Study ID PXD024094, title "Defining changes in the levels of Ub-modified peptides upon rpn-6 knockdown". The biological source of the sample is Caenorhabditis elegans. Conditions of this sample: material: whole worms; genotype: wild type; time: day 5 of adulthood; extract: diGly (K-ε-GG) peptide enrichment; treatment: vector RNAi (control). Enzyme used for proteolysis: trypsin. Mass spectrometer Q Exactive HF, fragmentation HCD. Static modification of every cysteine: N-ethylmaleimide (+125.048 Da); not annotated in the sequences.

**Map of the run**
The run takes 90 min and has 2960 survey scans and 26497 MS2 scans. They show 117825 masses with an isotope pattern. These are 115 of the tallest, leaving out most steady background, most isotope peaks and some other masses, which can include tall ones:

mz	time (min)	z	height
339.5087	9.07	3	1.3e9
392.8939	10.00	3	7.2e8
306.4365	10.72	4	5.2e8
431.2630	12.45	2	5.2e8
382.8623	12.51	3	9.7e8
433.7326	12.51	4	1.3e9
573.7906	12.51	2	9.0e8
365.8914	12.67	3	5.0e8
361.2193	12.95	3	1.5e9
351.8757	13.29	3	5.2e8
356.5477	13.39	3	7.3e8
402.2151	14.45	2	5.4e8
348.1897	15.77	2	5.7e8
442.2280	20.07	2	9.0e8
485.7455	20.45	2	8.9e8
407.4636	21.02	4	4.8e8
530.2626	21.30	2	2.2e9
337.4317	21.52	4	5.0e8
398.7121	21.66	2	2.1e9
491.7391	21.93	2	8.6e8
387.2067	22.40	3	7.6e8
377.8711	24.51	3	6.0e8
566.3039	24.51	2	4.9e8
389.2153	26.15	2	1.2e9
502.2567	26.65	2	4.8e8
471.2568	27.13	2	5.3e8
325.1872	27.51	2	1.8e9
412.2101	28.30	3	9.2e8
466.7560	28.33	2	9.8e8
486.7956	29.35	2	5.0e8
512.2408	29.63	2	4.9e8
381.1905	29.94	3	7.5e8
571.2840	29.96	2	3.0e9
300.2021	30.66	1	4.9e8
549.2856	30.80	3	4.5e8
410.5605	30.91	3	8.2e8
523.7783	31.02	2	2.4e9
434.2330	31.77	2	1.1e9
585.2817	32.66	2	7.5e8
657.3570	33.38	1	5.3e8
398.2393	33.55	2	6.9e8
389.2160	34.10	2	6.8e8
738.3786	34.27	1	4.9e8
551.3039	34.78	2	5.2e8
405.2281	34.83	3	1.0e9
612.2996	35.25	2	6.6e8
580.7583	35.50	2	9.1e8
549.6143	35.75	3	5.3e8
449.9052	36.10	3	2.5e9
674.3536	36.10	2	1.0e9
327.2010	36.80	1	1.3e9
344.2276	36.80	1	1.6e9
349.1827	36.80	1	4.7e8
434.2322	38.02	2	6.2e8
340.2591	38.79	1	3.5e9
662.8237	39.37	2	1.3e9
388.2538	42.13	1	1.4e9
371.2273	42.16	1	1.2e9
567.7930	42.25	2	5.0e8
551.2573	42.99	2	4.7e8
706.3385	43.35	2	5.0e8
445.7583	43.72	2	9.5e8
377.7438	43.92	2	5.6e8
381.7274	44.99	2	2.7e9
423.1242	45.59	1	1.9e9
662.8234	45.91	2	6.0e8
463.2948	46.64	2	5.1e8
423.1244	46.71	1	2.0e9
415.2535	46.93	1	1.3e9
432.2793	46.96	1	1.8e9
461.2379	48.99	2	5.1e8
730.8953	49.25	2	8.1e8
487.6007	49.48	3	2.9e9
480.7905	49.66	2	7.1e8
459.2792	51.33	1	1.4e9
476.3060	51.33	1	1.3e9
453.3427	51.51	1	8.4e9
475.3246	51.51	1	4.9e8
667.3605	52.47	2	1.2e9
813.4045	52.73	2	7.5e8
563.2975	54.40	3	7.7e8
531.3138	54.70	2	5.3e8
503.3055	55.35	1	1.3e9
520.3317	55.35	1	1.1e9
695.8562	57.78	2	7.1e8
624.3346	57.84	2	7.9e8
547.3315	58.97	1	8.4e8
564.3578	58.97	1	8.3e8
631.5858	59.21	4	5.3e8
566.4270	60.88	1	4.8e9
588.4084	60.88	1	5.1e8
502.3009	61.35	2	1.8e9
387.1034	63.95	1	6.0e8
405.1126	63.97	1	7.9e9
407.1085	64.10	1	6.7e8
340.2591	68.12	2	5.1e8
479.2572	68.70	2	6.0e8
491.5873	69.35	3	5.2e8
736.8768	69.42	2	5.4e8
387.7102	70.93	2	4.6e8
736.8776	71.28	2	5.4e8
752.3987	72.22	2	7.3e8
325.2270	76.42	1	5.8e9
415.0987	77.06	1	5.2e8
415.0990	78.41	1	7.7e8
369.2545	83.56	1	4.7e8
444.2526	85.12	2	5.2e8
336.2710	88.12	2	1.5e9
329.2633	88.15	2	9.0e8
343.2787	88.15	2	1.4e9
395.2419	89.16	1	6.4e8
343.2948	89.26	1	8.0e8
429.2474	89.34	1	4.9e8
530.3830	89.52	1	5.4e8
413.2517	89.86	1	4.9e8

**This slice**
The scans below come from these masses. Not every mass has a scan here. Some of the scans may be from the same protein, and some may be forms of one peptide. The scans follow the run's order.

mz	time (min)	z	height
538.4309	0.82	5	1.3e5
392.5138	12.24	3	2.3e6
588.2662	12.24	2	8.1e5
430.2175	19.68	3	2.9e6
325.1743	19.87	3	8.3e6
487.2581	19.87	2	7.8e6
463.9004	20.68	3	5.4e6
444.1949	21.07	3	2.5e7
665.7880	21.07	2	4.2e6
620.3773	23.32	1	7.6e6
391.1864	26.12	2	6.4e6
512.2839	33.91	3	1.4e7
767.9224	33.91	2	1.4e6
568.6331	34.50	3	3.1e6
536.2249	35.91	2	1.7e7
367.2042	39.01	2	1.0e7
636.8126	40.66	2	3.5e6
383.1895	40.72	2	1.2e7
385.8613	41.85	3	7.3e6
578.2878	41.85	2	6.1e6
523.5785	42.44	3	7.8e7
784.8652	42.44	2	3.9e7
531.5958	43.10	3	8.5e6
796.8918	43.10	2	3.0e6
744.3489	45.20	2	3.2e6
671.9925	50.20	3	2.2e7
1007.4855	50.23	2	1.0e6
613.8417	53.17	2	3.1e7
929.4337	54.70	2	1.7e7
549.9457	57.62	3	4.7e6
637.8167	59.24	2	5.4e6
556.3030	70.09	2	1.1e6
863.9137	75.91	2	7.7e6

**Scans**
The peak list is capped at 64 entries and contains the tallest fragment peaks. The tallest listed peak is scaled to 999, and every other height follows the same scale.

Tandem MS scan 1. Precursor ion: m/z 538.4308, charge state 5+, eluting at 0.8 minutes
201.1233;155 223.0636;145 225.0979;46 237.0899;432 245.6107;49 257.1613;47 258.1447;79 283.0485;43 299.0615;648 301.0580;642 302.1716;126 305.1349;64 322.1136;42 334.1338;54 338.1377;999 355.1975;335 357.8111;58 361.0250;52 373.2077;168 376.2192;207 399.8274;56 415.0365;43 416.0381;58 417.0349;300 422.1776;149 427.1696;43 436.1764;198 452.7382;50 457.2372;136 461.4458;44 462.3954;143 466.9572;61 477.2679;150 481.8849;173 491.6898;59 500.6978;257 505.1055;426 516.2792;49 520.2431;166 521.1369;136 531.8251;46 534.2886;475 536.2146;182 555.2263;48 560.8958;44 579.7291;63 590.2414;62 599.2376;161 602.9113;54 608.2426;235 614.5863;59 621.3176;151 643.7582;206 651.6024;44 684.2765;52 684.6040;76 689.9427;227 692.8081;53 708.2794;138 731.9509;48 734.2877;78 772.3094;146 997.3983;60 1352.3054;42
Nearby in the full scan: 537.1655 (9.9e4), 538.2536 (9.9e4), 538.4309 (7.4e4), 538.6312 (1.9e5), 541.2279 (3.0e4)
Match: HSQHEDHEASGAEQHSGQDSGTTQK (99%)
Protein: AO66 ankyrin (unc-44, G5ECZ1)
Identified fragments:
m/z 225.0979: b2
m/z 245.6107: b4^2
m/z 257.1613: y2-H2O
m/z 258.1447: y2-NH3
m/z 334.1338: b8^3
m/z 357.8111: b9^3
m/z 376.2192: y3
m/z 427.1696: b7-H2O^2
m/z 436.1764: b7^2
m/z 477.2679: y4
m/z 491.6898: b8-H2O^2
m/z 500.6978: b8^2
m/z 516.2792: y5-H2O
m/z 534.2886: y5
m/z 536.2146: b9^2
m/z 560.8958: b15^3
m/z 579.7291: b10^2
m/z 599.2376: b11-H2O^2
m/z 608.2426: b11^2
m/z 621.3176: y6
m/z 643.7582: b12^2
m/z 651.6024: b18^3
m/z 689.9427: b19^3
m/z 692.8081: y13-H2O^2
m/z 708.2794: b13^2
m/z 734.2877: b6
m/z 772.3094: b14^2

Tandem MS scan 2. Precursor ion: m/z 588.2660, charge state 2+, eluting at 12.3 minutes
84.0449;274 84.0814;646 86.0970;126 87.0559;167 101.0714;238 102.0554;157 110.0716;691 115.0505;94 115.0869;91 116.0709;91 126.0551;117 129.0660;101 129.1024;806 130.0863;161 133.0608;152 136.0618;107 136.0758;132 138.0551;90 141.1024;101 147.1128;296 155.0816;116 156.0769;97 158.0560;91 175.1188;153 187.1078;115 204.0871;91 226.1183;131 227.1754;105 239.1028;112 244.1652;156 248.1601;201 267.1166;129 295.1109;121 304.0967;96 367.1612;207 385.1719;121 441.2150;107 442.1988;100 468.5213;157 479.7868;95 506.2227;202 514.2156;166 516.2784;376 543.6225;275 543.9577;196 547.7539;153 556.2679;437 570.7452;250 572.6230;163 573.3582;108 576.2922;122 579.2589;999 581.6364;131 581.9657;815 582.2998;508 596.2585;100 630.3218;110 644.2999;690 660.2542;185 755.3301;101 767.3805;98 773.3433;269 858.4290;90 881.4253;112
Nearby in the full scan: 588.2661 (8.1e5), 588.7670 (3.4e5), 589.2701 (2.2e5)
Match: M[Oxidation]FNHNPGNTK (99%)
Protein: MD-2-related lipid-recognition domain-containing protein (C17F4.7, Q9BKP8)
Identified fragments:
m/z 84.0814: imm(K-NH3)
m/z 87.0559: imm(N)
m/z 110.0716: imm(H)
m/z 129.1024: y1-H2O
m/z 130.0863: y1-NH3
m/z 147.1128: y1
m/z 248.1601: y2
m/z 267.1166: a2
m/z 295.1109: b2
m/z 441.2150: y8^2
m/z 516.2784: y5
m/z 556.2679: precursor-CH4SO^2
m/z 579.2589: precursor-H2O^2
m/z 596.2585: b5-CH4SO
m/z 630.3218: y6
m/z 660.2542: b5
m/z 767.3805: y7
m/z 881.4253: y8

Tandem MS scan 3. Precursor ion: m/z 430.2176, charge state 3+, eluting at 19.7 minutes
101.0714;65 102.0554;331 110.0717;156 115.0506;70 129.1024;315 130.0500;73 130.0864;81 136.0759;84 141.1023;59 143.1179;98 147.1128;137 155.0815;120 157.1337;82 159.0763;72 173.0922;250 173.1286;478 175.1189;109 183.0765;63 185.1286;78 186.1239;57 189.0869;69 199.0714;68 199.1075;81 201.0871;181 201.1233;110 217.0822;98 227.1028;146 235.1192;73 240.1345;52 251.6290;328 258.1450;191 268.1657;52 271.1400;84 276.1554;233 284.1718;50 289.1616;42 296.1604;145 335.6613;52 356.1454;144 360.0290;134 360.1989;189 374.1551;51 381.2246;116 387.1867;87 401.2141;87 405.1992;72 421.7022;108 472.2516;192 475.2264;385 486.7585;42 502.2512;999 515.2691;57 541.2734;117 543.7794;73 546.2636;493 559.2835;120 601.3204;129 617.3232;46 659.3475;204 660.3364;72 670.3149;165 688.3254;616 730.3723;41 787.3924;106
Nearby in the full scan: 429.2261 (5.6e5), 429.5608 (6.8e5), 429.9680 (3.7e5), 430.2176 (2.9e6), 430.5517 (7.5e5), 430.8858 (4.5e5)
Match: KGTGGASEVPEEK (99%)
Protein: Calponin-like protein OV9M (clik-1, Q23050)
Identified fragments:
m/z 102.0554: imm(E)
m/z 115.0506: int. GG
m/z 129.1024: y1-H2O
m/z 130.0864: y1-NH3
m/z 147.1128: y1
m/z 159.0763: int. GT
m/z 186.1239: b2
m/z 189.0869: int. SE-CO
m/z 199.0714: int. SE-H2O
m/z 199.1075: int. PE-CO
m/z 217.0822: int. SE
m/z 227.1028: int. PE
m/z 251.6290: y4^2
m/z 258.1450: y2-H2O
m/z 271.1400: b7-H2O^2
m/z 276.1554: y2
m/z 335.6613: b8-H2O^2
m/z 356.1454: int. PEE
m/z 387.1867: y3-H2O
m/z 401.2141: b5
m/z 405.1992: y3
m/z 472.2516: b6
m/z 502.2512: y4
m/z 541.2734: b7-H2O
m/z 559.2835: b7
m/z 601.3204: y5
m/z 670.3149: b8-H2O
m/z 688.3254: b8
m/z 787.3924: b9

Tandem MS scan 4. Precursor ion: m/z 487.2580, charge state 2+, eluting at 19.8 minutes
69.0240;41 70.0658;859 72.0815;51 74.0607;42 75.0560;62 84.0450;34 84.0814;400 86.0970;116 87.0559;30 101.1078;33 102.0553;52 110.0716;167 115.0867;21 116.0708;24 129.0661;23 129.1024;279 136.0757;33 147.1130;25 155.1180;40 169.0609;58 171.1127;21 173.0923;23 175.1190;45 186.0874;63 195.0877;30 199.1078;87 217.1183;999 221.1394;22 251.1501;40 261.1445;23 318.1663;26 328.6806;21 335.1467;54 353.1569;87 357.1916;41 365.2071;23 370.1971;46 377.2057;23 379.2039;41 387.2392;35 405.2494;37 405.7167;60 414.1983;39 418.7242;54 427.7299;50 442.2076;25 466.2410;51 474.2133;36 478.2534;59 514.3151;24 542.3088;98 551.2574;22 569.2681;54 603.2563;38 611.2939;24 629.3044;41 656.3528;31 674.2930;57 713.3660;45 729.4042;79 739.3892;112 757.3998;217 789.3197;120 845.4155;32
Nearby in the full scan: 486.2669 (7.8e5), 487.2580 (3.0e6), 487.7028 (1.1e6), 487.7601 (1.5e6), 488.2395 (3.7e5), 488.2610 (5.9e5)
Match: KYIHGGTPT (99%)
Protein: Transthyretin-like family protein (ttr-41, Q86NH9)
Identified fragments:
m/z 70.0658: imm(P)
m/z 74.0607: imm(T)
m/z 84.0814: imm(K-NH3)
m/z 86.0970: imm(L/I)
m/z 101.1078: a1
m/z 102.0553: y1-H2O
m/z 110.0716: imm(H)
m/z 136.0757: imm(Y)
m/z 195.0877: int. HG
m/z 199.1078: y2-H2O
m/z 217.1183: y2
m/z 251.1501: int. IH
m/z 318.1663: y3
m/z 328.6806: b6^2
m/z 353.1569: int. HGGT
m/z 370.1971: b7-H2O^2
m/z 379.2039: b7^2
m/z 387.2392: b3-H2O
m/z 405.2494: b3
m/z 414.1983: y5-H2O
m/z 418.7242: b8-H2O^2
m/z 427.7299: b8^2
m/z 478.2534: precursor-H2O^2
m/z 514.3151: a4
m/z 542.3088: b4
m/z 551.2574: y6-H2O
m/z 569.2681: y6
m/z 656.3528: b6
m/z 729.4042: a7
m/z 739.3892: b7-H2O
m/z 757.3998: b7
m/z 845.4155: y8

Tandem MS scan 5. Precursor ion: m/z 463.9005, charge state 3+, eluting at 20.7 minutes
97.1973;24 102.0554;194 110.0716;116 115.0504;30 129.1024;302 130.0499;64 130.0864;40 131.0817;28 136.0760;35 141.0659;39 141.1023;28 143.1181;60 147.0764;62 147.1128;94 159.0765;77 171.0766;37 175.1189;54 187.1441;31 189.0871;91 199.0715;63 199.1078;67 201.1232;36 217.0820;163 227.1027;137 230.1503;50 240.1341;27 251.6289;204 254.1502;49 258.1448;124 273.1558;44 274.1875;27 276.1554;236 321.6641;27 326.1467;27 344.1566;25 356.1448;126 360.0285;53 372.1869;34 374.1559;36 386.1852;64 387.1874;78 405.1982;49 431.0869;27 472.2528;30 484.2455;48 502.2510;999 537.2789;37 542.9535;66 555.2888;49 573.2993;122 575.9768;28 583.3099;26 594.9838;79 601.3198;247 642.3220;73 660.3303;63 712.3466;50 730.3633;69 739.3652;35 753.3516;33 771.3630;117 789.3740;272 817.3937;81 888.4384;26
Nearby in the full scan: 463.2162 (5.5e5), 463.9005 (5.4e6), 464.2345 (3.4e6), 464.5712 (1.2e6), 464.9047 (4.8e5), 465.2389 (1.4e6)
Relative to scan 3, the neutral mass is about 101.05 Da heavier. Shared peaks include scan 3's y1, y2, y3, y4, y4^2 and y5. Moved by the same mass: scan 3's b6 to 573.2993 (b7 here), b7 to 660.3303 (b8 here), b8 to 789.3740 (b9 here), b9 to 888.4384 (b10 here).
Match: TKGTGGASEVPEEK (99%)
Protein: Calponin-like protein OV9M (clik-1, Q23050)
Identified fragments:
m/z 102.0554: imm(E)
m/z 115.0504: int. GG
m/z 129.1024: y1-H2O
m/z 130.0864: y1-NH3
m/z 131.0817: int. GT-CO
m/z 141.0659: int. GT-H2O
m/z 147.1128: y1
m/z 159.0765: int. GT
m/z 189.0871: int. SE-CO
m/z 199.0715: int. SE-H2O
m/z 199.1078: int. PE-CO
m/z 217.0820: int. SE
m/z 227.1027: int. PE
m/z 230.1503: b2
m/z 251.6289: y4^2
m/z 258.1448: y2-H2O
m/z 276.1554: y2
m/z 321.6641: b8-H2O^2
m/z 356.1448: int. PEE
m/z 386.1852: b9-H2O^2
m/z 387.1874: y3-H2O
m/z 405.1982: y3
m/z 502.2510: y4
m/z 555.2888: b7-H2O
m/z 573.2993: b7
m/z 583.3099: y5-H2O
m/z 601.3198: y5
m/z 642.3220: b8-H2O
m/z 660.3303: b8
m/z 712.3466: y6-H2O
m/z 730.3633: y6
m/z 771.3630: b9-H2O
m/z 789.3740: b9
m/z 817.3937: y7
m/z 888.4384: b10

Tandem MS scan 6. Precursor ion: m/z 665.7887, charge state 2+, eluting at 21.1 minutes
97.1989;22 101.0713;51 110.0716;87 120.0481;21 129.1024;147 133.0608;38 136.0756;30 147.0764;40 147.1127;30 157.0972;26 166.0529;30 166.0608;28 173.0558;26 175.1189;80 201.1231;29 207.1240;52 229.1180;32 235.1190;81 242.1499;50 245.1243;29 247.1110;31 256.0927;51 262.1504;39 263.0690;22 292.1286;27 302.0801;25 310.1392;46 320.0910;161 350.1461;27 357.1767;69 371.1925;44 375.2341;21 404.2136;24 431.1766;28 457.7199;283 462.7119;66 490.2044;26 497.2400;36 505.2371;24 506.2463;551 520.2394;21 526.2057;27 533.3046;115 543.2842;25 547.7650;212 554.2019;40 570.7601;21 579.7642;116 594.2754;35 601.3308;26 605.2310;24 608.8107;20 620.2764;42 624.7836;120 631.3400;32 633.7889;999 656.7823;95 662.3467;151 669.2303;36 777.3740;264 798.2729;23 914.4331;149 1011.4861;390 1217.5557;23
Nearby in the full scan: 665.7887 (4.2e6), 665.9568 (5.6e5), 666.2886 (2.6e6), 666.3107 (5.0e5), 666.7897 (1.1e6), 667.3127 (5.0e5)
Match: GDM[Oxidation]PHDEGTLSR (99%)
Protein: Calponin-like protein OV9M (clik-1, Q23050)
Identified fragments:
m/z 110.0716: imm(H)
m/z 173.0558: b2
m/z 175.1189: y1
m/z 201.1231: int. LS
m/z 207.1240: int. PH-CO
m/z 235.1190: int. PH
m/z 245.1243: y2-NH3
m/z 256.0927: b3-CH4SO
m/z 262.1504: y2
m/z 263.0690: int. DM[Oxidation]
m/z 302.0801: b3-H2O
m/z 320.0910: b3
m/z 350.1461: int. PHD
m/z 375.2341: y3
m/z 457.7199: y8^2
m/z 490.2044: b5-CH4SO
m/z 497.2400: y9-H2O^2
m/z 506.2463: y9^2
m/z 526.2057: b10-H2O^2
m/z 533.3046: y5
m/z 547.7650: y10-CH4SO^2
m/z 554.2019: b5
m/z 570.7601: y10-H2O^2
m/z 579.7642: y10^2
m/z 605.2310: b6-CH4SO
m/z 633.7889: precursor-CH4SO^2
m/z 656.7823: precursor-H2O^2
m/z 662.3467: y6
m/z 669.2303: b6
m/z 777.3740: y7
m/z 798.2729: b7
m/z 914.4331: y8
m/z 1011.4861: y9

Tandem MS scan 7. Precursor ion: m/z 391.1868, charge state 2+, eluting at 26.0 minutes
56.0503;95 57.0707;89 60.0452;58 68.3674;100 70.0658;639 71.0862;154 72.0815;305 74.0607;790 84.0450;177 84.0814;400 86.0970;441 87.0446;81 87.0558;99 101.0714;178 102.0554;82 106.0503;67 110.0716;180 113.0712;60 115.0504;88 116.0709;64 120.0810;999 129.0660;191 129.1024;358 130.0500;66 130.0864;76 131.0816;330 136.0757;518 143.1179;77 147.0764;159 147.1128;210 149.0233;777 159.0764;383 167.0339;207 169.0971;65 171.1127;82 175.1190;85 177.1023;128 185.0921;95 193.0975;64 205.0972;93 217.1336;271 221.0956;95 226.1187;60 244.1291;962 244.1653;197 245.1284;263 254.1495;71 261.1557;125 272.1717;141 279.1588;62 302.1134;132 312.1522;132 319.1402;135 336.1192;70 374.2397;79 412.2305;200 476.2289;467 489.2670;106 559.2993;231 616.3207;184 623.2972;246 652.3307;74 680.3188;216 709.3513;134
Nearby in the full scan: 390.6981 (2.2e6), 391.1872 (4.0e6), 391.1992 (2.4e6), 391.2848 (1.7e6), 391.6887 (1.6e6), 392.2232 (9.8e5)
Match: TGFGM[Oxidation]PR (98%)
Protein: Calponin-like protein OV9M (clik-1, Q23050)
Identified fragments:
m/z 70.0658: imm(P)
m/z 74.0607: a1
m/z 120.0810: imm(F)
m/z 131.0816: a2
m/z 159.0764: b2
m/z 175.1190: y1
m/z 272.1717: y2
m/z 312.1522: y5^2
m/z 412.2305: y4-CH4SO
m/z 476.2289: y4
m/z 559.2993: y5-CH4SO
m/z 616.3207: y6-CH4SO
m/z 623.2972: y5
m/z 680.3188: y6

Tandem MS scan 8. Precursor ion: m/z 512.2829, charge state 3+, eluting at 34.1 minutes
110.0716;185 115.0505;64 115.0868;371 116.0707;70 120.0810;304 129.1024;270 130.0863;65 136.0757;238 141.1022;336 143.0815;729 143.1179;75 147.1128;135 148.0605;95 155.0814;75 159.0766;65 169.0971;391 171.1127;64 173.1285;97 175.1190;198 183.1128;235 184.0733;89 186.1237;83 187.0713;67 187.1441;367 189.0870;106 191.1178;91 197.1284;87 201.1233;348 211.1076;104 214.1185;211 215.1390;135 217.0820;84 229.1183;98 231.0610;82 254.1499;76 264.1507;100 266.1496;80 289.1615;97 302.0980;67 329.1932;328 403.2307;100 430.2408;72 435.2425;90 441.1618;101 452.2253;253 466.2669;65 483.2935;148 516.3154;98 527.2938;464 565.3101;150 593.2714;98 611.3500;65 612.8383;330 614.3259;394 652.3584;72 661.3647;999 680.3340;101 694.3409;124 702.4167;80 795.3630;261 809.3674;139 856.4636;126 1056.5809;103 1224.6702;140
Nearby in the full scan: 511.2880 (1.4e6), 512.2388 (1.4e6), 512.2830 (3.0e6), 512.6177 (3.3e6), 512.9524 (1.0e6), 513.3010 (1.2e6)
Match: AAAPPASLK[GG]SPTPGR (99%)
Protein: Calponin-like protein OV9M (clik-1, Q23050)
Identified fragments:
m/z 115.0868: a2
m/z 141.1022: int. AP-CO
m/z 143.0815: b2
m/z 155.0814: int. PG
m/z 159.0766: int. AS
m/z 169.0971: int. AP
m/z 173.1285: int. SL-CO
m/z 175.1190: y1
m/z 183.1128: int. SL-H2O
m/z 186.1237: a3
m/z 201.1233: int. SL
m/z 214.1185: b3
m/z 264.1507: y5^2
m/z 266.1496: int. APP
m/z 329.1932: y3
m/z 430.2408: y4
m/z 466.2669: int. PPASL
m/z 527.2938: y5
m/z 611.3500: int. PASLK[GG]
m/z 612.8383: y11^2
m/z 614.3259: y6
m/z 652.3584: b13^2
m/z 661.3647: y12^2
m/z 856.4636: y7
m/z 1056.5809: y9
m/z 1224.6702: y11

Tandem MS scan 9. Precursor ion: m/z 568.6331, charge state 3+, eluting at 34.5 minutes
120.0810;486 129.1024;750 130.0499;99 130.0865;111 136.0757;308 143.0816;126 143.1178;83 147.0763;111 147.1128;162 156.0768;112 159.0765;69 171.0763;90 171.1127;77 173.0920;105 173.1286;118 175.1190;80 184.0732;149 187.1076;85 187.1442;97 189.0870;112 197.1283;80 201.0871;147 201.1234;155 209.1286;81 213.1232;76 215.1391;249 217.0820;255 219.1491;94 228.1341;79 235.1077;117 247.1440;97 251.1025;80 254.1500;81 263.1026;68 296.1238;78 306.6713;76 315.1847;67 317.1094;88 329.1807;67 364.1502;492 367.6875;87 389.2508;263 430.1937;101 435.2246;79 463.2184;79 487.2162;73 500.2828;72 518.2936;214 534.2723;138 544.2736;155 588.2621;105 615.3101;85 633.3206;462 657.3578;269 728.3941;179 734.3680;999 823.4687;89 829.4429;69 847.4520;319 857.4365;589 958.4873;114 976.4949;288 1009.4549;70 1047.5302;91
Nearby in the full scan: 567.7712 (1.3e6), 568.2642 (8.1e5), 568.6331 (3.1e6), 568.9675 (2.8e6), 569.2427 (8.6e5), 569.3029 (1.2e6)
Match: VKSDNLAEITDEK[GG]K (99%)
Protein: Calponin-like protein OV9M (clik-1, Q23050)
Identified fragments:
m/z 129.1024: y1-H2O
m/z 130.0865: y1-NH3
m/z 147.1128: y1
m/z 173.0920: int. AE-CO
m/z 187.1442: int. IT-CO
m/z 189.0870: int. TD-CO
m/z 197.1283: int. IT-H2O
m/z 201.0871: int. AE
m/z 215.1391: int. IT
m/z 217.0820: int. TD
m/z 228.1341: int. NL
m/z 317.1094: int. SDN
m/z 329.1807: b6^2
m/z 367.6875: y5^2
m/z 389.2508: y2
m/z 430.1937: int. SDNL
m/z 487.2162: int. DEK[GG]
m/z 500.2828: y3-H2O
m/z 518.2936: y3
m/z 544.2736: b5
m/z 588.2621: int. TDEK[GG]
m/z 615.3101: y4-H2O
m/z 633.3206: y4
m/z 657.3578: b6
m/z 728.3941: b7
m/z 734.3680: y5
m/z 829.4429: y6-H2O
m/z 847.4520: y6
m/z 857.4365: b8
m/z 958.4873: y7-H2O
m/z 976.4949: y7
m/z 1047.5302: y8

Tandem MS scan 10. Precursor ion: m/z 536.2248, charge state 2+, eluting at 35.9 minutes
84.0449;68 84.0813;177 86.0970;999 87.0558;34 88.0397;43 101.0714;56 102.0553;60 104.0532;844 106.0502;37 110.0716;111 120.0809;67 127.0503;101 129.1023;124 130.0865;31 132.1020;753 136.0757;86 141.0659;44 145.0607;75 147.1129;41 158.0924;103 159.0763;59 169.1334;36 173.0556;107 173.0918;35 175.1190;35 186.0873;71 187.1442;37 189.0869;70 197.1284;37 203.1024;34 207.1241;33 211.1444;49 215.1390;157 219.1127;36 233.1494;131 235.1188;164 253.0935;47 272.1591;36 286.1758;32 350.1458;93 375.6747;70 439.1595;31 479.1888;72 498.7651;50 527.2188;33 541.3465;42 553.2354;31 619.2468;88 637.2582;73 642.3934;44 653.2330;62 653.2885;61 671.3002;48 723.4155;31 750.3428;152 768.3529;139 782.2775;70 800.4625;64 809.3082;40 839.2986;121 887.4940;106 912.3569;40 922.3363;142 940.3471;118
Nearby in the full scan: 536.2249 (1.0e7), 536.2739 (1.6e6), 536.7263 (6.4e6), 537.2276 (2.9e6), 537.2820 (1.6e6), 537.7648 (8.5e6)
Match: GDMPHDEGTL (99%)
Protein: Calponin-like protein OV9M (clik-1, Q23050)
Identified fragments:
m/z 84.0449: imm(E-H2O)
m/z 86.0970: imm(L/I)
m/z 88.0397: imm(D)
m/z 102.0553: imm(E)
m/z 104.0532: imm(M)
m/z 110.0716: imm(H)
m/z 132.1020: y1
m/z 141.0659: int. GT-H2O
m/z 145.0607: a2
m/z 159.0763: int. GT
m/z 173.0556: b2
m/z 207.1241: int. PH-CO
m/z 215.1390: y2-H2O
m/z 233.1494: y2
m/z 235.1188: int. PH
m/z 253.0935: int. HD
m/z 272.1591: y3-H2O
m/z 350.1458: int. PHD
m/z 375.6747: y7-H2O^2
m/z 439.1595: int. HDEG
m/z 479.1888: int. PHDE
m/z 527.2188: precursor-H2O^2
m/z 637.2582: int. PHDEGT
m/z 653.2330: b6
m/z 653.2885: y6-H2O
m/z 671.3002: y6
m/z 750.3428: y7-H2O
m/z 768.3529: y7
m/z 782.2775: b7
m/z 839.2986: b8
m/z 912.3569: a9
m/z 922.3363: b9-H2O
m/z 940.3471: b9

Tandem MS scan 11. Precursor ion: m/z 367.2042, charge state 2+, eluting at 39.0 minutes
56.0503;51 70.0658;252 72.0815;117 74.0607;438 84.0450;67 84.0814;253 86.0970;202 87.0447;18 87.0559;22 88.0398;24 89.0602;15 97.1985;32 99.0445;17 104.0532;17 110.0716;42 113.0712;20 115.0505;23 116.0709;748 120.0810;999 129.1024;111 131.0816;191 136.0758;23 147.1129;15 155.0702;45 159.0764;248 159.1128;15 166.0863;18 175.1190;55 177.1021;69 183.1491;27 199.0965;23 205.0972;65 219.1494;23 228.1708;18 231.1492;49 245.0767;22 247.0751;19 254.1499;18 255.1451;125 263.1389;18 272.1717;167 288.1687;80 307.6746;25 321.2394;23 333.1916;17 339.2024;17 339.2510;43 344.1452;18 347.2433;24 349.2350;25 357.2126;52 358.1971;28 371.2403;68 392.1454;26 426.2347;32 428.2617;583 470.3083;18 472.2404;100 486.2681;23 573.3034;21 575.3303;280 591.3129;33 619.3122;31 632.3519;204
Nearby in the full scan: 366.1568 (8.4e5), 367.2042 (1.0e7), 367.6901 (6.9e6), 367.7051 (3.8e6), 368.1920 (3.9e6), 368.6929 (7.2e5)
Match: TGFGVPR (99%)
Protein: Calponin-like protein OV9M (clik-1, Q23050)
Identified fragments:
m/z 70.0658: imm(P)
m/z 72.0815: imm(V)
m/z 74.0607: a1
m/z 120.0810: imm(F)
m/z 131.0816: a2
m/z 159.0764: b2
m/z 175.1190: y1
m/z 177.1021: int. GF-CO
m/z 205.0972: int. GF
m/z 254.1499: int. GVP
m/z 255.1451: y2-NH3
m/z 272.1717: y2
m/z 288.1687: y5^2
m/z 358.1971: precursor-H2O^2
m/z 371.2403: y3
m/z 428.2617: y4
m/z 575.3303: y5
m/z 632.3519: y6

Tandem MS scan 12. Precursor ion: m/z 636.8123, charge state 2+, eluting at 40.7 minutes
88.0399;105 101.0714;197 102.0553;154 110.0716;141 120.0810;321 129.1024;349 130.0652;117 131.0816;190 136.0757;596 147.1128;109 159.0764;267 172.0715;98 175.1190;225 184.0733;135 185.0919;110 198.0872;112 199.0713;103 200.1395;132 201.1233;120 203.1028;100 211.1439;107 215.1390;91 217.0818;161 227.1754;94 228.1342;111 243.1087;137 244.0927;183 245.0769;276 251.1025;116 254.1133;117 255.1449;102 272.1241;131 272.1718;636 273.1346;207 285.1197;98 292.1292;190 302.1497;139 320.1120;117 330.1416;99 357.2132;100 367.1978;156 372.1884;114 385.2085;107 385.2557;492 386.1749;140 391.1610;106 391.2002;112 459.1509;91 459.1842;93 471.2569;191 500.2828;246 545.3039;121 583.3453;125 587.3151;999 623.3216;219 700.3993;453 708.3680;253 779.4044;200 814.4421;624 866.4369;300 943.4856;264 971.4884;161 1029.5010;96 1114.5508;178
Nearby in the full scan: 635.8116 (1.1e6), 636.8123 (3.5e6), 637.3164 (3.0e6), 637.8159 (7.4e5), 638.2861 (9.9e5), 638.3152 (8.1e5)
Match: ASGNENLSDLPR (99%)
Protein: Xaa-Pro dipeptidase (CELE_K12C11.1, O44995)
Identified fragments:
m/z 88.0399: imm(D)
m/z 102.0553: imm(E)
m/z 131.0816: a2
m/z 159.0764: b2
m/z 175.1190: y1
m/z 198.0872: b3-H2O
m/z 255.1449: y2-NH3
m/z 272.1718: y2
m/z 330.1416: b4
m/z 385.2557: y3
m/z 459.1842: b5
m/z 500.2828: y4
m/z 587.3151: y5
m/z 700.3993: y6
m/z 814.4421: y7
m/z 943.4856: y8
m/z 1114.5508: y10

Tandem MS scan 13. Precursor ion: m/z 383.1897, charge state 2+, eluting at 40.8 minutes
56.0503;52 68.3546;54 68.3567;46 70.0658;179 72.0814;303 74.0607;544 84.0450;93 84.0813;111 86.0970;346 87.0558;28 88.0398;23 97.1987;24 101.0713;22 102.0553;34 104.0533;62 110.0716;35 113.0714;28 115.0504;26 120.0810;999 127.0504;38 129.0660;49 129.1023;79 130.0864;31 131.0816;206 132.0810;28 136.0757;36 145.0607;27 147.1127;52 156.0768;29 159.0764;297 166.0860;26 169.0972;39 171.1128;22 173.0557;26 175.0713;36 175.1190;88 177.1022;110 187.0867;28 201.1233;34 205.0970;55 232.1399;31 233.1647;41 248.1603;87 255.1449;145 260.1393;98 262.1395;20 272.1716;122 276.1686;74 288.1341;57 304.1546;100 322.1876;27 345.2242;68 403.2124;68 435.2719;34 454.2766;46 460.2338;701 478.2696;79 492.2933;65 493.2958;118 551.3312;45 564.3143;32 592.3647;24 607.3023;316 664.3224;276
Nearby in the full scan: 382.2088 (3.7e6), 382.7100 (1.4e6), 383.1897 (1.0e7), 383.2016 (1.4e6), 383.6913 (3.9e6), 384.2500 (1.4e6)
Against scan 7, this peptide measures about 15.99 Da lighter. The peaks in common include scan 7's b2, y1 and y2. Shifted by that mass, divided by the ion's charge: that scan's y4 to 460.2338, y5 to 607.3023, y5^2 to 304.1546, y6 to 664.3224.
Match: TGFGMPR (98%)
Protein: Calponin-like protein OV9M (clik-1, Q23050)
Identified fragments:
m/z 70.0658: imm(P)
m/z 74.0607: a1
m/z 104.0533: imm(M)
m/z 120.0810: imm(F)
m/z 131.0816: a2
m/z 159.0764: b2
m/z 175.1190: y1
m/z 177.1022: int. GF-CO
m/z 205.0970: int. GF
m/z 255.1449: y2-NH3
m/z 272.1716: y2
m/z 288.1341: b3-H2O
m/z 304.1546: y5^2
m/z 403.2124: y3
m/z 460.2338: y4
m/z 607.3023: y5
m/z 664.3224: y6

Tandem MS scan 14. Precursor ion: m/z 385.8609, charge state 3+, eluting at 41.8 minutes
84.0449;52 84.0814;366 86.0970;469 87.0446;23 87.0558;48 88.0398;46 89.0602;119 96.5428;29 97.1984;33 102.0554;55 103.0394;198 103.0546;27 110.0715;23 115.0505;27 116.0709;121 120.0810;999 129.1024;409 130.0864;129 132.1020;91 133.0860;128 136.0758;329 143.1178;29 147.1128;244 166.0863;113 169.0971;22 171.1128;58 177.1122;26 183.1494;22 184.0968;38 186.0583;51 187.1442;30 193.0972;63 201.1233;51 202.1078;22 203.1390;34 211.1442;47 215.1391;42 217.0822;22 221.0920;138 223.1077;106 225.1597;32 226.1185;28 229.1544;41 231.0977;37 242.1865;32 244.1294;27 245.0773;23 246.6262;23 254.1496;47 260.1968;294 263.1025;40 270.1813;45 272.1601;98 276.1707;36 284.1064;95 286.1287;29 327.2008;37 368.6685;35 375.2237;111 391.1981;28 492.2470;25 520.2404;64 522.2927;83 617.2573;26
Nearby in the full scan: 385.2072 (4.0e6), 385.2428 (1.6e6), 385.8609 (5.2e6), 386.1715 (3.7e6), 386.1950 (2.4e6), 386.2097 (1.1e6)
Match: FKDENFDLK (99%)
Protein: Peptidyl-prolyl cis-trans isomerase 1 (cyn-1, P52009)
Identified fragments:
m/z 84.0449: imm(E-H2O)
m/z 84.0814: imm(K-NH3)
m/z 86.0970: imm(L/I)
m/z 87.0558: imm(N)
m/z 88.0398: imm(D)
m/z 102.0554: imm(E)
m/z 120.0810: imm(F)
m/z 129.1024: y1-H2O
m/z 130.0864: y1-NH3
m/z 147.1128: y1
m/z 242.1865: y2-H2O
m/z 260.1968: y2
m/z 276.1707: b2
m/z 375.2237: y3
m/z 391.1981: b3
m/z 492.2470: a4
m/z 520.2404: b4
m/z 522.2927: y4
m/z 617.2573: b5-NH3

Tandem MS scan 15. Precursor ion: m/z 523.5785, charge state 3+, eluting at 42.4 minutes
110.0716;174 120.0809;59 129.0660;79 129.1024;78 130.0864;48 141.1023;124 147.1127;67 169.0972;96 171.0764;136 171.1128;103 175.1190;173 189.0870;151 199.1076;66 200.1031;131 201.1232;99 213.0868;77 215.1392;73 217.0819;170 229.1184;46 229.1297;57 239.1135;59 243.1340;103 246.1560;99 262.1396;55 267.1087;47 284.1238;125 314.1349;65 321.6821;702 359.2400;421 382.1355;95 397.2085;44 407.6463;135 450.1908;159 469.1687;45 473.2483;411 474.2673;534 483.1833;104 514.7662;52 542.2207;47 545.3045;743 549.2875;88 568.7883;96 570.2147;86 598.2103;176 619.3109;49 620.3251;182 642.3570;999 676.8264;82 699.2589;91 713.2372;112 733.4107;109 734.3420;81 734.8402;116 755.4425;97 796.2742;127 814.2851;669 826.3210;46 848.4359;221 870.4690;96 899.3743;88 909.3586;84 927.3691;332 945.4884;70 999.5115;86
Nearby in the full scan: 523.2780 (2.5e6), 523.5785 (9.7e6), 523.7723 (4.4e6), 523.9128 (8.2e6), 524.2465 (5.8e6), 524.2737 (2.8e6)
Match: TDDTHEDLPADIAR (99%)
Protein: Calponin-like protein OV9M (clik-1, Q23050)
Identified fragments:
m/z 110.0716: imm(H)
m/z 141.1023: int. PA-CO
m/z 169.0972: int. PA
m/z 175.1190: y1
m/z 189.0870: a2
m/z 201.1232: int. DL-CO
m/z 217.0819: b2
m/z 229.1184: int. DL
m/z 229.1297: y2-NH3
m/z 239.1135: int. TH
m/z 246.1560: y2
m/z 267.1087: int. HE
m/z 284.1238: int. PAD
m/z 321.6821: y6^2
m/z 359.2400: y3
m/z 382.1355: int. HED
m/z 397.2085: int. DLPA
m/z 407.6463: b7^2
m/z 469.1687: int. DDTH
m/z 474.2673: y4
m/z 483.1833: int. DTHE
m/z 542.2207: a5
m/z 545.3045: y5
m/z 568.7883: y10^2
m/z 570.2147: b5
m/z 619.3109: y11^2
m/z 642.3570: y6
m/z 676.8264: y12^2
m/z 699.2589: b6
m/z 734.3420: y13^2
m/z 734.8402: y13^2 isotope
m/z 755.4425: y7
m/z 796.2742: b7-H2O
m/z 814.2851: b7
m/z 870.4690: y8
m/z 899.3743: a8
m/z 909.3586: b8-H2O
m/z 927.3691: b8
m/z 999.5115: y9

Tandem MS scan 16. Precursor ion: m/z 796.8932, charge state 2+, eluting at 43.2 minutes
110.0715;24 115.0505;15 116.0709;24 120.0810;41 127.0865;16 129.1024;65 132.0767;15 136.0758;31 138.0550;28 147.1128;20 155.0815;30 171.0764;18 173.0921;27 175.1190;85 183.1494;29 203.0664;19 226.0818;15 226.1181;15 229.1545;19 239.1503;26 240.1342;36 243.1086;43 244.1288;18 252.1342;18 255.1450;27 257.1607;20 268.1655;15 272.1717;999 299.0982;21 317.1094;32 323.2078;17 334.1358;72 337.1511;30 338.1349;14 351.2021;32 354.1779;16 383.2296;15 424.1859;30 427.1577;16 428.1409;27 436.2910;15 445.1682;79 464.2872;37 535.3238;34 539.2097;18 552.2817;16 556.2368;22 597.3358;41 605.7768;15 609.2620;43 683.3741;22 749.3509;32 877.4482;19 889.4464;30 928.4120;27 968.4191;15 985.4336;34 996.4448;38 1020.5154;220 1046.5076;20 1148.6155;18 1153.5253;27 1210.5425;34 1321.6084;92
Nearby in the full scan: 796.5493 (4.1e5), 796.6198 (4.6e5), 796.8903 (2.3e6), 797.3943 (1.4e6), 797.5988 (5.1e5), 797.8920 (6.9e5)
Match: DSNQKPYYPIDPR (99%)
Protein: MD-2-related lipid-recognition domain-containing protein (C17F4.7, Q9BKP8)
Identified fragments:
m/z 136.0758: imm(Y)
m/z 175.1190: y1
m/z 203.0664: b2
m/z 243.1086: int. NQ
m/z 255.1450: y2-NH3
m/z 257.1607: int. QK
m/z 272.1717: y2
m/z 299.0982: b3-H2O
m/z 317.1094: b3
m/z 424.1859: int. PYY
m/z 427.1577: b4-H2O
m/z 428.1409: b4-NH3
m/z 445.1682: b4
m/z 552.2817: int. KPYY
m/z 556.2368: b5-NH3
m/z 597.3358: y5
m/z 749.3509: int. PYYPID
m/z 996.4448: b8
m/z 1020.5154: y8
m/z 1148.6155: y9
m/z 1321.6084: b11

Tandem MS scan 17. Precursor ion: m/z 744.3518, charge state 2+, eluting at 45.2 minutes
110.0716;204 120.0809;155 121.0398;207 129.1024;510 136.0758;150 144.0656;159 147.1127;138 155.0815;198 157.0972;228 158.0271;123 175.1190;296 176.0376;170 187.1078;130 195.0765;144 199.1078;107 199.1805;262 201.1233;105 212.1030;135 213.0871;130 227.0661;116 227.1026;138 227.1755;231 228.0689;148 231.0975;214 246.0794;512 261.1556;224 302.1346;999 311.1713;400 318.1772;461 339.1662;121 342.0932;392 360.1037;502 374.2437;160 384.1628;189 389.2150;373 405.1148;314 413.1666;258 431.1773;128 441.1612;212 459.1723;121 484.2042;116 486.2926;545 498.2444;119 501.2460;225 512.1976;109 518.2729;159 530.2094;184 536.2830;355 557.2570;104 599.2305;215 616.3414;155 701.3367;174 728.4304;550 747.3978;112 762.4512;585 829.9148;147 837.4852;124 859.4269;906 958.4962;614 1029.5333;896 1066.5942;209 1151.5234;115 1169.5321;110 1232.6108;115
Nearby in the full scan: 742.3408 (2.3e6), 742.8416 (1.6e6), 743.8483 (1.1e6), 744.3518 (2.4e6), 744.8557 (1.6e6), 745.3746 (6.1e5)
Match: EDDVAVNENIVDR (99%)
Protein: AO66 ankyrin (unc-44, G5ECZ1)
Identified fragments:
m/z 175.1190: y1
m/z 227.0661: b2-H2O
m/z 342.0932: b3-H2O
m/z 360.1037: b3
m/z 389.2150: y3
m/z 431.1773: a4
m/z 441.1612: b4-H2O
m/z 459.1723: b4
m/z 512.1976: b5-H2O
m/z 530.2094: b5
m/z 616.3414: y5
m/z 859.4269: y7
m/z 958.4962: y8
m/z 1029.5333: y9

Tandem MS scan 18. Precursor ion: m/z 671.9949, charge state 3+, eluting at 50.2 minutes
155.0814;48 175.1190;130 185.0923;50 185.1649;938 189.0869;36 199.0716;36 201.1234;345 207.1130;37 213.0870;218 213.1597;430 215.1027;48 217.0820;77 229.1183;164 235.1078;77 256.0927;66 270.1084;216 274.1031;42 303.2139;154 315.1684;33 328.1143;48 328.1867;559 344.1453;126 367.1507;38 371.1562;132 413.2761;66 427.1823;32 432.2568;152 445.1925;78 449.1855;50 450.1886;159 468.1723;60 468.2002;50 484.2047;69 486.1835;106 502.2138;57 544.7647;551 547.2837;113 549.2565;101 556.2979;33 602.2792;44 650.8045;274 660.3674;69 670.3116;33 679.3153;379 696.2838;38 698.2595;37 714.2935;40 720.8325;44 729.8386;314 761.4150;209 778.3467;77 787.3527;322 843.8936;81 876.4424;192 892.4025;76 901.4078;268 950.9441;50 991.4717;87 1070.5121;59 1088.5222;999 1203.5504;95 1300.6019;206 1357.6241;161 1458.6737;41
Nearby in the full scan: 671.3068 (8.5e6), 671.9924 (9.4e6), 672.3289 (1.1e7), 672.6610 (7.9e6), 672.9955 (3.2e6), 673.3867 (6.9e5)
Match: IVDIDTGPDPDDTLDEKR (99%)
Protein: Transthyretin-like family protein (ttr-41, Q86NH9)
Identified fragments:
m/z 155.0814: int. GP
m/z 175.1190: y1
m/z 185.0923: int. PD-CO
m/z 185.1649: a2
m/z 189.0869: int. DT-CO
m/z 199.0716: int. DT-H2O
m/z 201.1234: int. DI-CO
m/z 213.0870: int. PD
m/z 213.1597: b2
m/z 215.1027: int. VD
m/z 217.0820: int. DT
m/z 229.1183: int. DI
m/z 256.0927: int. DTG-H2O
m/z 270.1084: int. GPD
m/z 274.1031: int. DTG
m/z 303.2139: y2
m/z 328.1143: int. DPD
m/z 328.1867: b3
m/z 344.1453: int. DID
m/z 371.1562: int. DTGP
m/z 432.2568: y3
m/z 445.1925: int. DIDT
m/z 544.7647: y9^2
m/z 547.2837: y4
m/z 556.2979: b5
m/z 602.2792: y10^2
m/z 650.8045: y11^2
m/z 660.3674: y5
m/z 670.3116: y12-H2O^2
m/z 679.3153: y12^2
m/z 720.8325: y13-H2O^2
m/z 729.8386: y13^2
m/z 761.4150: y6
m/z 778.3467: y14-H2O^2
m/z 787.3527: y14^2
m/z 843.8936: y15^2
m/z 876.4424: y7
m/z 892.4025: y16-H2O^2
m/z 901.4078: y16^2
m/z 950.9441: y17^2
m/z 991.4717: y8
m/z 1070.5121: y9-H2O
m/z 1088.5222: y9
m/z 1203.5504: y10
m/z 1300.6019: y11
m/z 1357.6241: y12
m/z 1458.6737: y13

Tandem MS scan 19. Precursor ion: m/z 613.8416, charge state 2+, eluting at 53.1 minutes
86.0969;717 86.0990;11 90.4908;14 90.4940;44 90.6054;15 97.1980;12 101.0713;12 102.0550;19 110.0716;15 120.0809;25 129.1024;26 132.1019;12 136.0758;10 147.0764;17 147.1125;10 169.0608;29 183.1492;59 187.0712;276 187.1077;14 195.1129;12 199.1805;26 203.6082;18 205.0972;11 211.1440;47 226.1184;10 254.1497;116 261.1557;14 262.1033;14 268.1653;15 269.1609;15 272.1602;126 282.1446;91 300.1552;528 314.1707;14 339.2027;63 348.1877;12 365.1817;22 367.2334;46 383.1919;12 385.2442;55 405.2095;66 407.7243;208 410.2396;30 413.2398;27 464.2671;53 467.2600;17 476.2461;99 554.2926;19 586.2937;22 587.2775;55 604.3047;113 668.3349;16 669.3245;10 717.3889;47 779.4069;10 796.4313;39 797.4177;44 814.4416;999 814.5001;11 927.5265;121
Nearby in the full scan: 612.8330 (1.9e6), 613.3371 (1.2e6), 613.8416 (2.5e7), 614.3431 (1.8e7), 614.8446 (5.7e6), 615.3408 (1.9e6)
Match: EGIIPIQAGSNK (99%)
Protein: Calponin-like protein OV9M (clik-1, Q23050)
Identified fragments:
m/z 86.0969: imm(L/I)
m/z 101.0713: imm(Q)
m/z 102.0550: a1
m/z 129.1024: y1-H2O
m/z 147.1125: y1
m/z 169.0608: b2-H2O
m/z 183.1492: int. IP-CO
m/z 187.0712: b2
m/z 211.1440: int. IP
m/z 261.1557: y2
m/z 272.1602: a3
m/z 282.1446: b3-H2O
m/z 300.1552: b3
m/z 339.2027: int. PIQ
m/z 348.1877: y3
m/z 385.2442: a4
m/z 405.2095: y4
m/z 407.7243: y8^2
m/z 410.2396: int. PIQA
m/z 413.2398: b4
m/z 464.2671: y9^2
m/z 467.2600: int. PIQAG
m/z 476.2461: y5
m/z 554.2926: int. PIQAGS
m/z 586.2937: y6-H2O
m/z 587.2775: y6-NH3
m/z 604.3047: y6
m/z 717.3889: y7
m/z 796.4313: y8-H2O
m/z 797.4177: y8-NH3
m/z 814.4416: y8
m/z 927.5265: y9

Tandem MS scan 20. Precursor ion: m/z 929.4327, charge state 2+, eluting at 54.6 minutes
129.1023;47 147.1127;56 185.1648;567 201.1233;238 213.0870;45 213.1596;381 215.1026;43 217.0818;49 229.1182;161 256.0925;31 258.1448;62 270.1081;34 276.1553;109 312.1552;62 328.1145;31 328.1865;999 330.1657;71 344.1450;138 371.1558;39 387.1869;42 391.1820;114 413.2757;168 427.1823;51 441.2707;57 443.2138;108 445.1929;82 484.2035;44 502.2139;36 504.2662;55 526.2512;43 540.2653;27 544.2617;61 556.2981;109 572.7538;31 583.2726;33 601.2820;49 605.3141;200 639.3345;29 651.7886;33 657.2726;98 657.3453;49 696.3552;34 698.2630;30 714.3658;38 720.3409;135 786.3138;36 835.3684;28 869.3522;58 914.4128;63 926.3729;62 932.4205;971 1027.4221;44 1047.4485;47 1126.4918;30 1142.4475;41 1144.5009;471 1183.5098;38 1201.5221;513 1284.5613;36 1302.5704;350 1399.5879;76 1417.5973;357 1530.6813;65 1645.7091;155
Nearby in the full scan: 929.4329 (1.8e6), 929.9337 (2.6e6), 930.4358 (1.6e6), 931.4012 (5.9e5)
Against scan 18, the neutral mass is about 156.11 Da lighter. The peaks in common include that scan's b2, b3 and b5. Moved by the same mass: scan 18's y4 to 391.1820 (y3 here), y5 to 504.2662 (y4 here), y6 to 605.3141 (y5 here), y7 to 720.3409 (y6 here), y8 to 835.3684 (y7 here).
Match: IVDIDTGPDPDDTLDEK (99%)
Protein: Transthyretin-like family protein (ttr-41, Q86NH9)
Identified fragments:
m/z 129.1023: y1-H2O
m/z 147.1127: y1
m/z 185.1648: a2
m/z 201.1233: int. DI-CO
m/z 213.0870: int. PD
m/z 213.1596: b2
m/z 215.1026: int. VD
m/z 217.0818: int. DT
m/z 229.1182: int. DI
m/z 258.1448: y2-H2O
m/z 270.1081: int. GPD
m/z 276.1553: y2
m/z 312.1552: int. IDT-H2O
m/z 328.1145: int. DPD
m/z 328.1865: b3
m/z 330.1657: int. IDT
m/z 344.1450: int. DID
m/z 371.1558: int. DTGP
m/z 387.1869: int. IDTG
m/z 391.1820: y3
m/z 413.2757: a4
m/z 441.2707: b4
m/z 443.2138: int. VDID
m/z 445.1929: int. DIDT
m/z 504.2662: y4
m/z 556.2981: b5
m/z 572.7538: y10^2
m/z 605.3141: y5
m/z 639.3345: b6-H2O
m/z 651.7886: y12^2
m/z 657.2726: int. PDDTLD
m/z 657.3453: b6
m/z 696.3552: b7-H2O
m/z 714.3658: b7
m/z 720.3409: y6
m/z 835.3684: y7
m/z 914.4128: y8-H2O
m/z 932.4205: y8
m/z 1047.4485: y9
m/z 1126.4918: y10-H2O
m/z 1144.5009: y10
m/z 1183.5098: y11-H2O
m/z 1201.5221: y11
m/z 1284.5613: y12-H2O
m/z 1302.5704: y12
m/z 1399.5879: y13-H2O
m/z 1417.5973: y13
m/z 1530.6813: y14
m/z 1645.7091: y15

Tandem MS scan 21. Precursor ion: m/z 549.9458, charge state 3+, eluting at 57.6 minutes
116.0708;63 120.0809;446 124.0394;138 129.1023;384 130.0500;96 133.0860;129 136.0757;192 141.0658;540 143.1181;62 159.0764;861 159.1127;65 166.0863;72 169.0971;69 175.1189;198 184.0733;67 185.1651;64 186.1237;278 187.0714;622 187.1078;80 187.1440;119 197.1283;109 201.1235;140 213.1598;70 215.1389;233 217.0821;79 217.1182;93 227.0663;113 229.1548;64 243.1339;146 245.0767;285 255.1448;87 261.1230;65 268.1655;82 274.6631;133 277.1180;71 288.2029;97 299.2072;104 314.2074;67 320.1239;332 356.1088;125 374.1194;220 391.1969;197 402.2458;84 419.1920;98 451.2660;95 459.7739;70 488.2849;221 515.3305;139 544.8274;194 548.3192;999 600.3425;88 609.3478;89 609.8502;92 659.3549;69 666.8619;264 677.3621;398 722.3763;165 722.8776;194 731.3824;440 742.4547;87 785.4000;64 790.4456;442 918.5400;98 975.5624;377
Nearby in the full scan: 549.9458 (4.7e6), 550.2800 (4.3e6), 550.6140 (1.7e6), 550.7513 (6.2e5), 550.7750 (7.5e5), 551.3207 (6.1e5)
Match: GEEDEIGKIEPYIR (99%)
Protein: Transthyretin-like family protein (ttr-17, Q9XWL1)
Identified fragments:
m/z 136.0757: imm(Y)
m/z 159.0764: a2
m/z 175.1189: y1
m/z 186.1237: int. GK
m/z 187.0714: b2
m/z 215.1389: int. EI-CO
m/z 217.0821: int. ED-CO
m/z 227.0663: int. ED-H2O
m/z 243.1339: int. EI
m/z 245.0767: int. ED
m/z 261.1230: int. PY
m/z 274.6631: y4^2
m/z 288.2029: y2
m/z 299.2072: int. IGK
m/z 356.1088: int. EED-H2O
m/z 374.1194: int. EED
m/z 451.2660: y3
m/z 459.7739: y7^2
m/z 488.2849: y8^2
m/z 544.8274: y9^2
m/z 548.3192: y4
m/z 600.3425: y10-H2O^2
m/z 609.3478: y10^2
m/z 609.8502: y10^2 isotope
m/z 659.3549: y5-H2O
m/z 666.8619: y11^2
m/z 677.3621: y5
m/z 722.3763: y12-H2O^2
m/z 722.8776: y12-H2O^2 isotope
m/z 731.3824: y12^2
m/z 790.4456: y6
m/z 918.5400: y7
m/z 975.5624: y8

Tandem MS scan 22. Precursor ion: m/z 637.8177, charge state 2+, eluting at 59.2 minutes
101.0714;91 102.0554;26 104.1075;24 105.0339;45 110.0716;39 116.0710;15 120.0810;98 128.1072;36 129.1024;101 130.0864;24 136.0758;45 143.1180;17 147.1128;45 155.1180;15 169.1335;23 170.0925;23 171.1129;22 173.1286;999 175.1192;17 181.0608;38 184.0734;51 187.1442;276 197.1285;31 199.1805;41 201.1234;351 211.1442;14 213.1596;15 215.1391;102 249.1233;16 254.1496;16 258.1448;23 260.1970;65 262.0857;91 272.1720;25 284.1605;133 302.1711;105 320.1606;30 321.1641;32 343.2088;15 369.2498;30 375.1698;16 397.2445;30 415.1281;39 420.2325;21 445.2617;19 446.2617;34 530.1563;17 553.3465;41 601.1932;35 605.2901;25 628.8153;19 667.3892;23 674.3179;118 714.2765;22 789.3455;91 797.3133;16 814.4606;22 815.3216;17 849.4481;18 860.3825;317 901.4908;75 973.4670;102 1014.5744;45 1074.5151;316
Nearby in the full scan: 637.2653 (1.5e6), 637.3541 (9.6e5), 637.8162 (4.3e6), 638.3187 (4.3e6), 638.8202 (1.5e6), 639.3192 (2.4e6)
Match: TVTIADCGELK (99%)
Protein: Peptidyl-prolyl cis-trans isomerase 1 (cyn-1, P52009)
Identified fragments:
m/z 102.0554: imm(E)
m/z 129.1024: y1-H2O
m/z 130.0864: y1-NH3
m/z 147.1128: y1
m/z 173.1286: a2
m/z 187.1442: int. TI-CO
m/z 197.1285: int. TI-H2O
m/z 201.1234: b2
m/z 215.1391: int. TI
m/z 260.1970: y2
m/z 284.1605: b3-H2O
m/z 302.1711: b3
m/z 397.2445: b4-H2O
m/z 415.1281: int. ADC
m/z 446.2617: y4
m/z 530.1563: int. DCGE
m/z 628.8153: precursor-H2O^2
m/z 674.3179: y5
m/z 789.3455: y6
m/z 860.3825: y7
m/z 973.4670: y8
m/z 1074.5151: y9

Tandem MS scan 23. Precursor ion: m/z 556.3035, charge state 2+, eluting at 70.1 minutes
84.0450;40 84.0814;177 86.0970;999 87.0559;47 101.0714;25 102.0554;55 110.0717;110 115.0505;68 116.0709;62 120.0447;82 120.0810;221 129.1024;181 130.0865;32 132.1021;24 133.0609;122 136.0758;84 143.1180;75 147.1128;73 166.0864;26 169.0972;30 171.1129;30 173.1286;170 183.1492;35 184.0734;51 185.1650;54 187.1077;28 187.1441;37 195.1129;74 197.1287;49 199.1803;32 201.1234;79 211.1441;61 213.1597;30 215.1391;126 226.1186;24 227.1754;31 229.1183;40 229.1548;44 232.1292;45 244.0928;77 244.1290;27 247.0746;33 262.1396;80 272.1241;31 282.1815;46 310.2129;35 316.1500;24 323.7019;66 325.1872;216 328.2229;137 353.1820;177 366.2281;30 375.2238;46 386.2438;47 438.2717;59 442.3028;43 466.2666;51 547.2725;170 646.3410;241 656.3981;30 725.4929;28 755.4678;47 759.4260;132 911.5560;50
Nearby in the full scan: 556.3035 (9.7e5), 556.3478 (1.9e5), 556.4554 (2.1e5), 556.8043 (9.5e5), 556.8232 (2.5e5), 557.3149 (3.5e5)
Match: [Gln->pyro-Glu]-QAGLIVGDIDK (99%)
Protein: Xaa-Pro dipeptidase (CELE_K12C11.1, O44995)
Identified fragments:
m/z 84.0450: a1
m/z 84.0814: imm(K-NH3)
m/z 86.0970: imm(L/I)
m/z 101.0714: imm(Q)
m/z 129.1024: y1-H2O
m/z 130.0865: y1-NH3
m/z 147.1128: y1
m/z 244.1290: y2-H2O
m/z 262.1396: y2
m/z 272.1241: int. VGD
m/z 325.1872: a4
m/z 353.1820: b4
m/z 375.2238: y3
m/z 438.2717: a5
m/z 466.2666: b5
m/z 547.2725: y5
m/z 646.3410: y6
m/z 759.4260: y7

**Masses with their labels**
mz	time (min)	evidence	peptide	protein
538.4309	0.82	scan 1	HSQHEDHEASGAEQHSGQDSGTTQK	unc-44
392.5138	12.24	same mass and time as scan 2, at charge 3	M[Oxidation]FNHNPGNTK	C17F4.7
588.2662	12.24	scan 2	M[Oxidation]FNHNPGNTK	C17F4.7
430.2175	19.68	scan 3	KGTGGASEVPEEK	clik-1
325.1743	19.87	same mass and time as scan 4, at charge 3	KYIHGGTPT	ttr-41
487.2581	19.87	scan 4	KYIHGGTPT	ttr-41
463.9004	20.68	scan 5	TKGTGGASEVPEEK	clik-1
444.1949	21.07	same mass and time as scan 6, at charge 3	GDM[Oxidation]PHDEGTLSR	clik-1
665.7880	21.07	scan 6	GDM[Oxidation]PHDEGTLSR	clik-1
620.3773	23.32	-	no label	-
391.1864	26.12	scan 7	TGFGM[Oxidation]PR	clik-1
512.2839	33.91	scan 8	AAAPPASLK[GG]SPTPGR	clik-1
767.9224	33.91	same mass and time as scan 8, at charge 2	AAAPPASLK[GG]SPTPGR	clik-1
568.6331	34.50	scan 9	VKSDNLAEITDEK[GG]K	clik-1
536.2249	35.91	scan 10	GDMPHDEGTL	clik-1
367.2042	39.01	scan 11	TGFGVPR	clik-1
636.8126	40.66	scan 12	ASGNENLSDLPR	Xaa-Pro dipeptidase (O44995)
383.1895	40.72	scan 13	TGFGMPR	clik-1
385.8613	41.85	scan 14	FKDENFDLK	cyn-1
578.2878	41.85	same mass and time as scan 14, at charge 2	FKDENFDLK	cyn-1
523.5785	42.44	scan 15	TDDTHEDLPADIAR	clik-1
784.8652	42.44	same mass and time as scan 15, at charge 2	TDDTHEDLPADIAR	clik-1
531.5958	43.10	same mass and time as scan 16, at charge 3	DSNQKPYYPIDPR	C17F4.7
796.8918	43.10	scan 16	DSNQKPYYPIDPR	C17F4.7
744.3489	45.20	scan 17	EDDVAVNENIVDR	unc-44
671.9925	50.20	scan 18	IVDIDTGPDPDDTLDEKR	ttr-41
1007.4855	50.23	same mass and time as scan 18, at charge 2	IVDIDTGPDPDDTLDEKR	ttr-41
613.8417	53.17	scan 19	EGIIPIQAGSNK	clik-1
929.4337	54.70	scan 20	IVDIDTGPDPDDTLDEK	ttr-41
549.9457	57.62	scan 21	GEEDEIGKIEPYIR	ttr-17
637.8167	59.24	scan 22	TVTIADCGELK	cyn-1
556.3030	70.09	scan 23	[Gln->pyro-Glu]-QAGLIVGDIDK	Xaa-Pro dipeptidase (O44995)
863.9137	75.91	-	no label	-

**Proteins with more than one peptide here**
- Scans 1 and 17: 2 peptides of AO66 ankyrin (unc-44, G5ECZ1). These scans cover residues 1696-1708 and 1799-1823 of its 1867 residues.
- Scans 2 and 16: 2 peptides of MD-2-related lipid-recognition domain-containing protein (C17F4.7, Q9BKP8). These scans cover residues 55-67 and 163-172 of its 186 residues.
- Scans 3, 5, 6, 7, 8, 9, 10, 11, 13, 15 and 19: 10 peptides of Calponin-like protein OV9M (clik-1, Q23050). These scans cover residues 48-62, 100-111, 119-125, 131-144, 180-193, 257-263, 275-286 and 354-367 of its 406 residues.
- Scans 4, 18 and 20: 3 peptides of Transthyretin-like family protein (ttr-41, Q86NH9). These scans cover residues 42-59 and 106-114 of its 140 residues.
- Scans 12 and 23: 2 peptides of Xaa-Pro dipeptidase (CELE_K12C11.1, O44995). These scans cover residues 340-350 and 457-468 of its 498 residues.
- Scans 14 and 22: 2 peptides of Peptidyl-prolyl cis-trans isomerase 1 (cyn-1, P52009). These scans cover residues 108-116 and 180-190 of its 192 residues.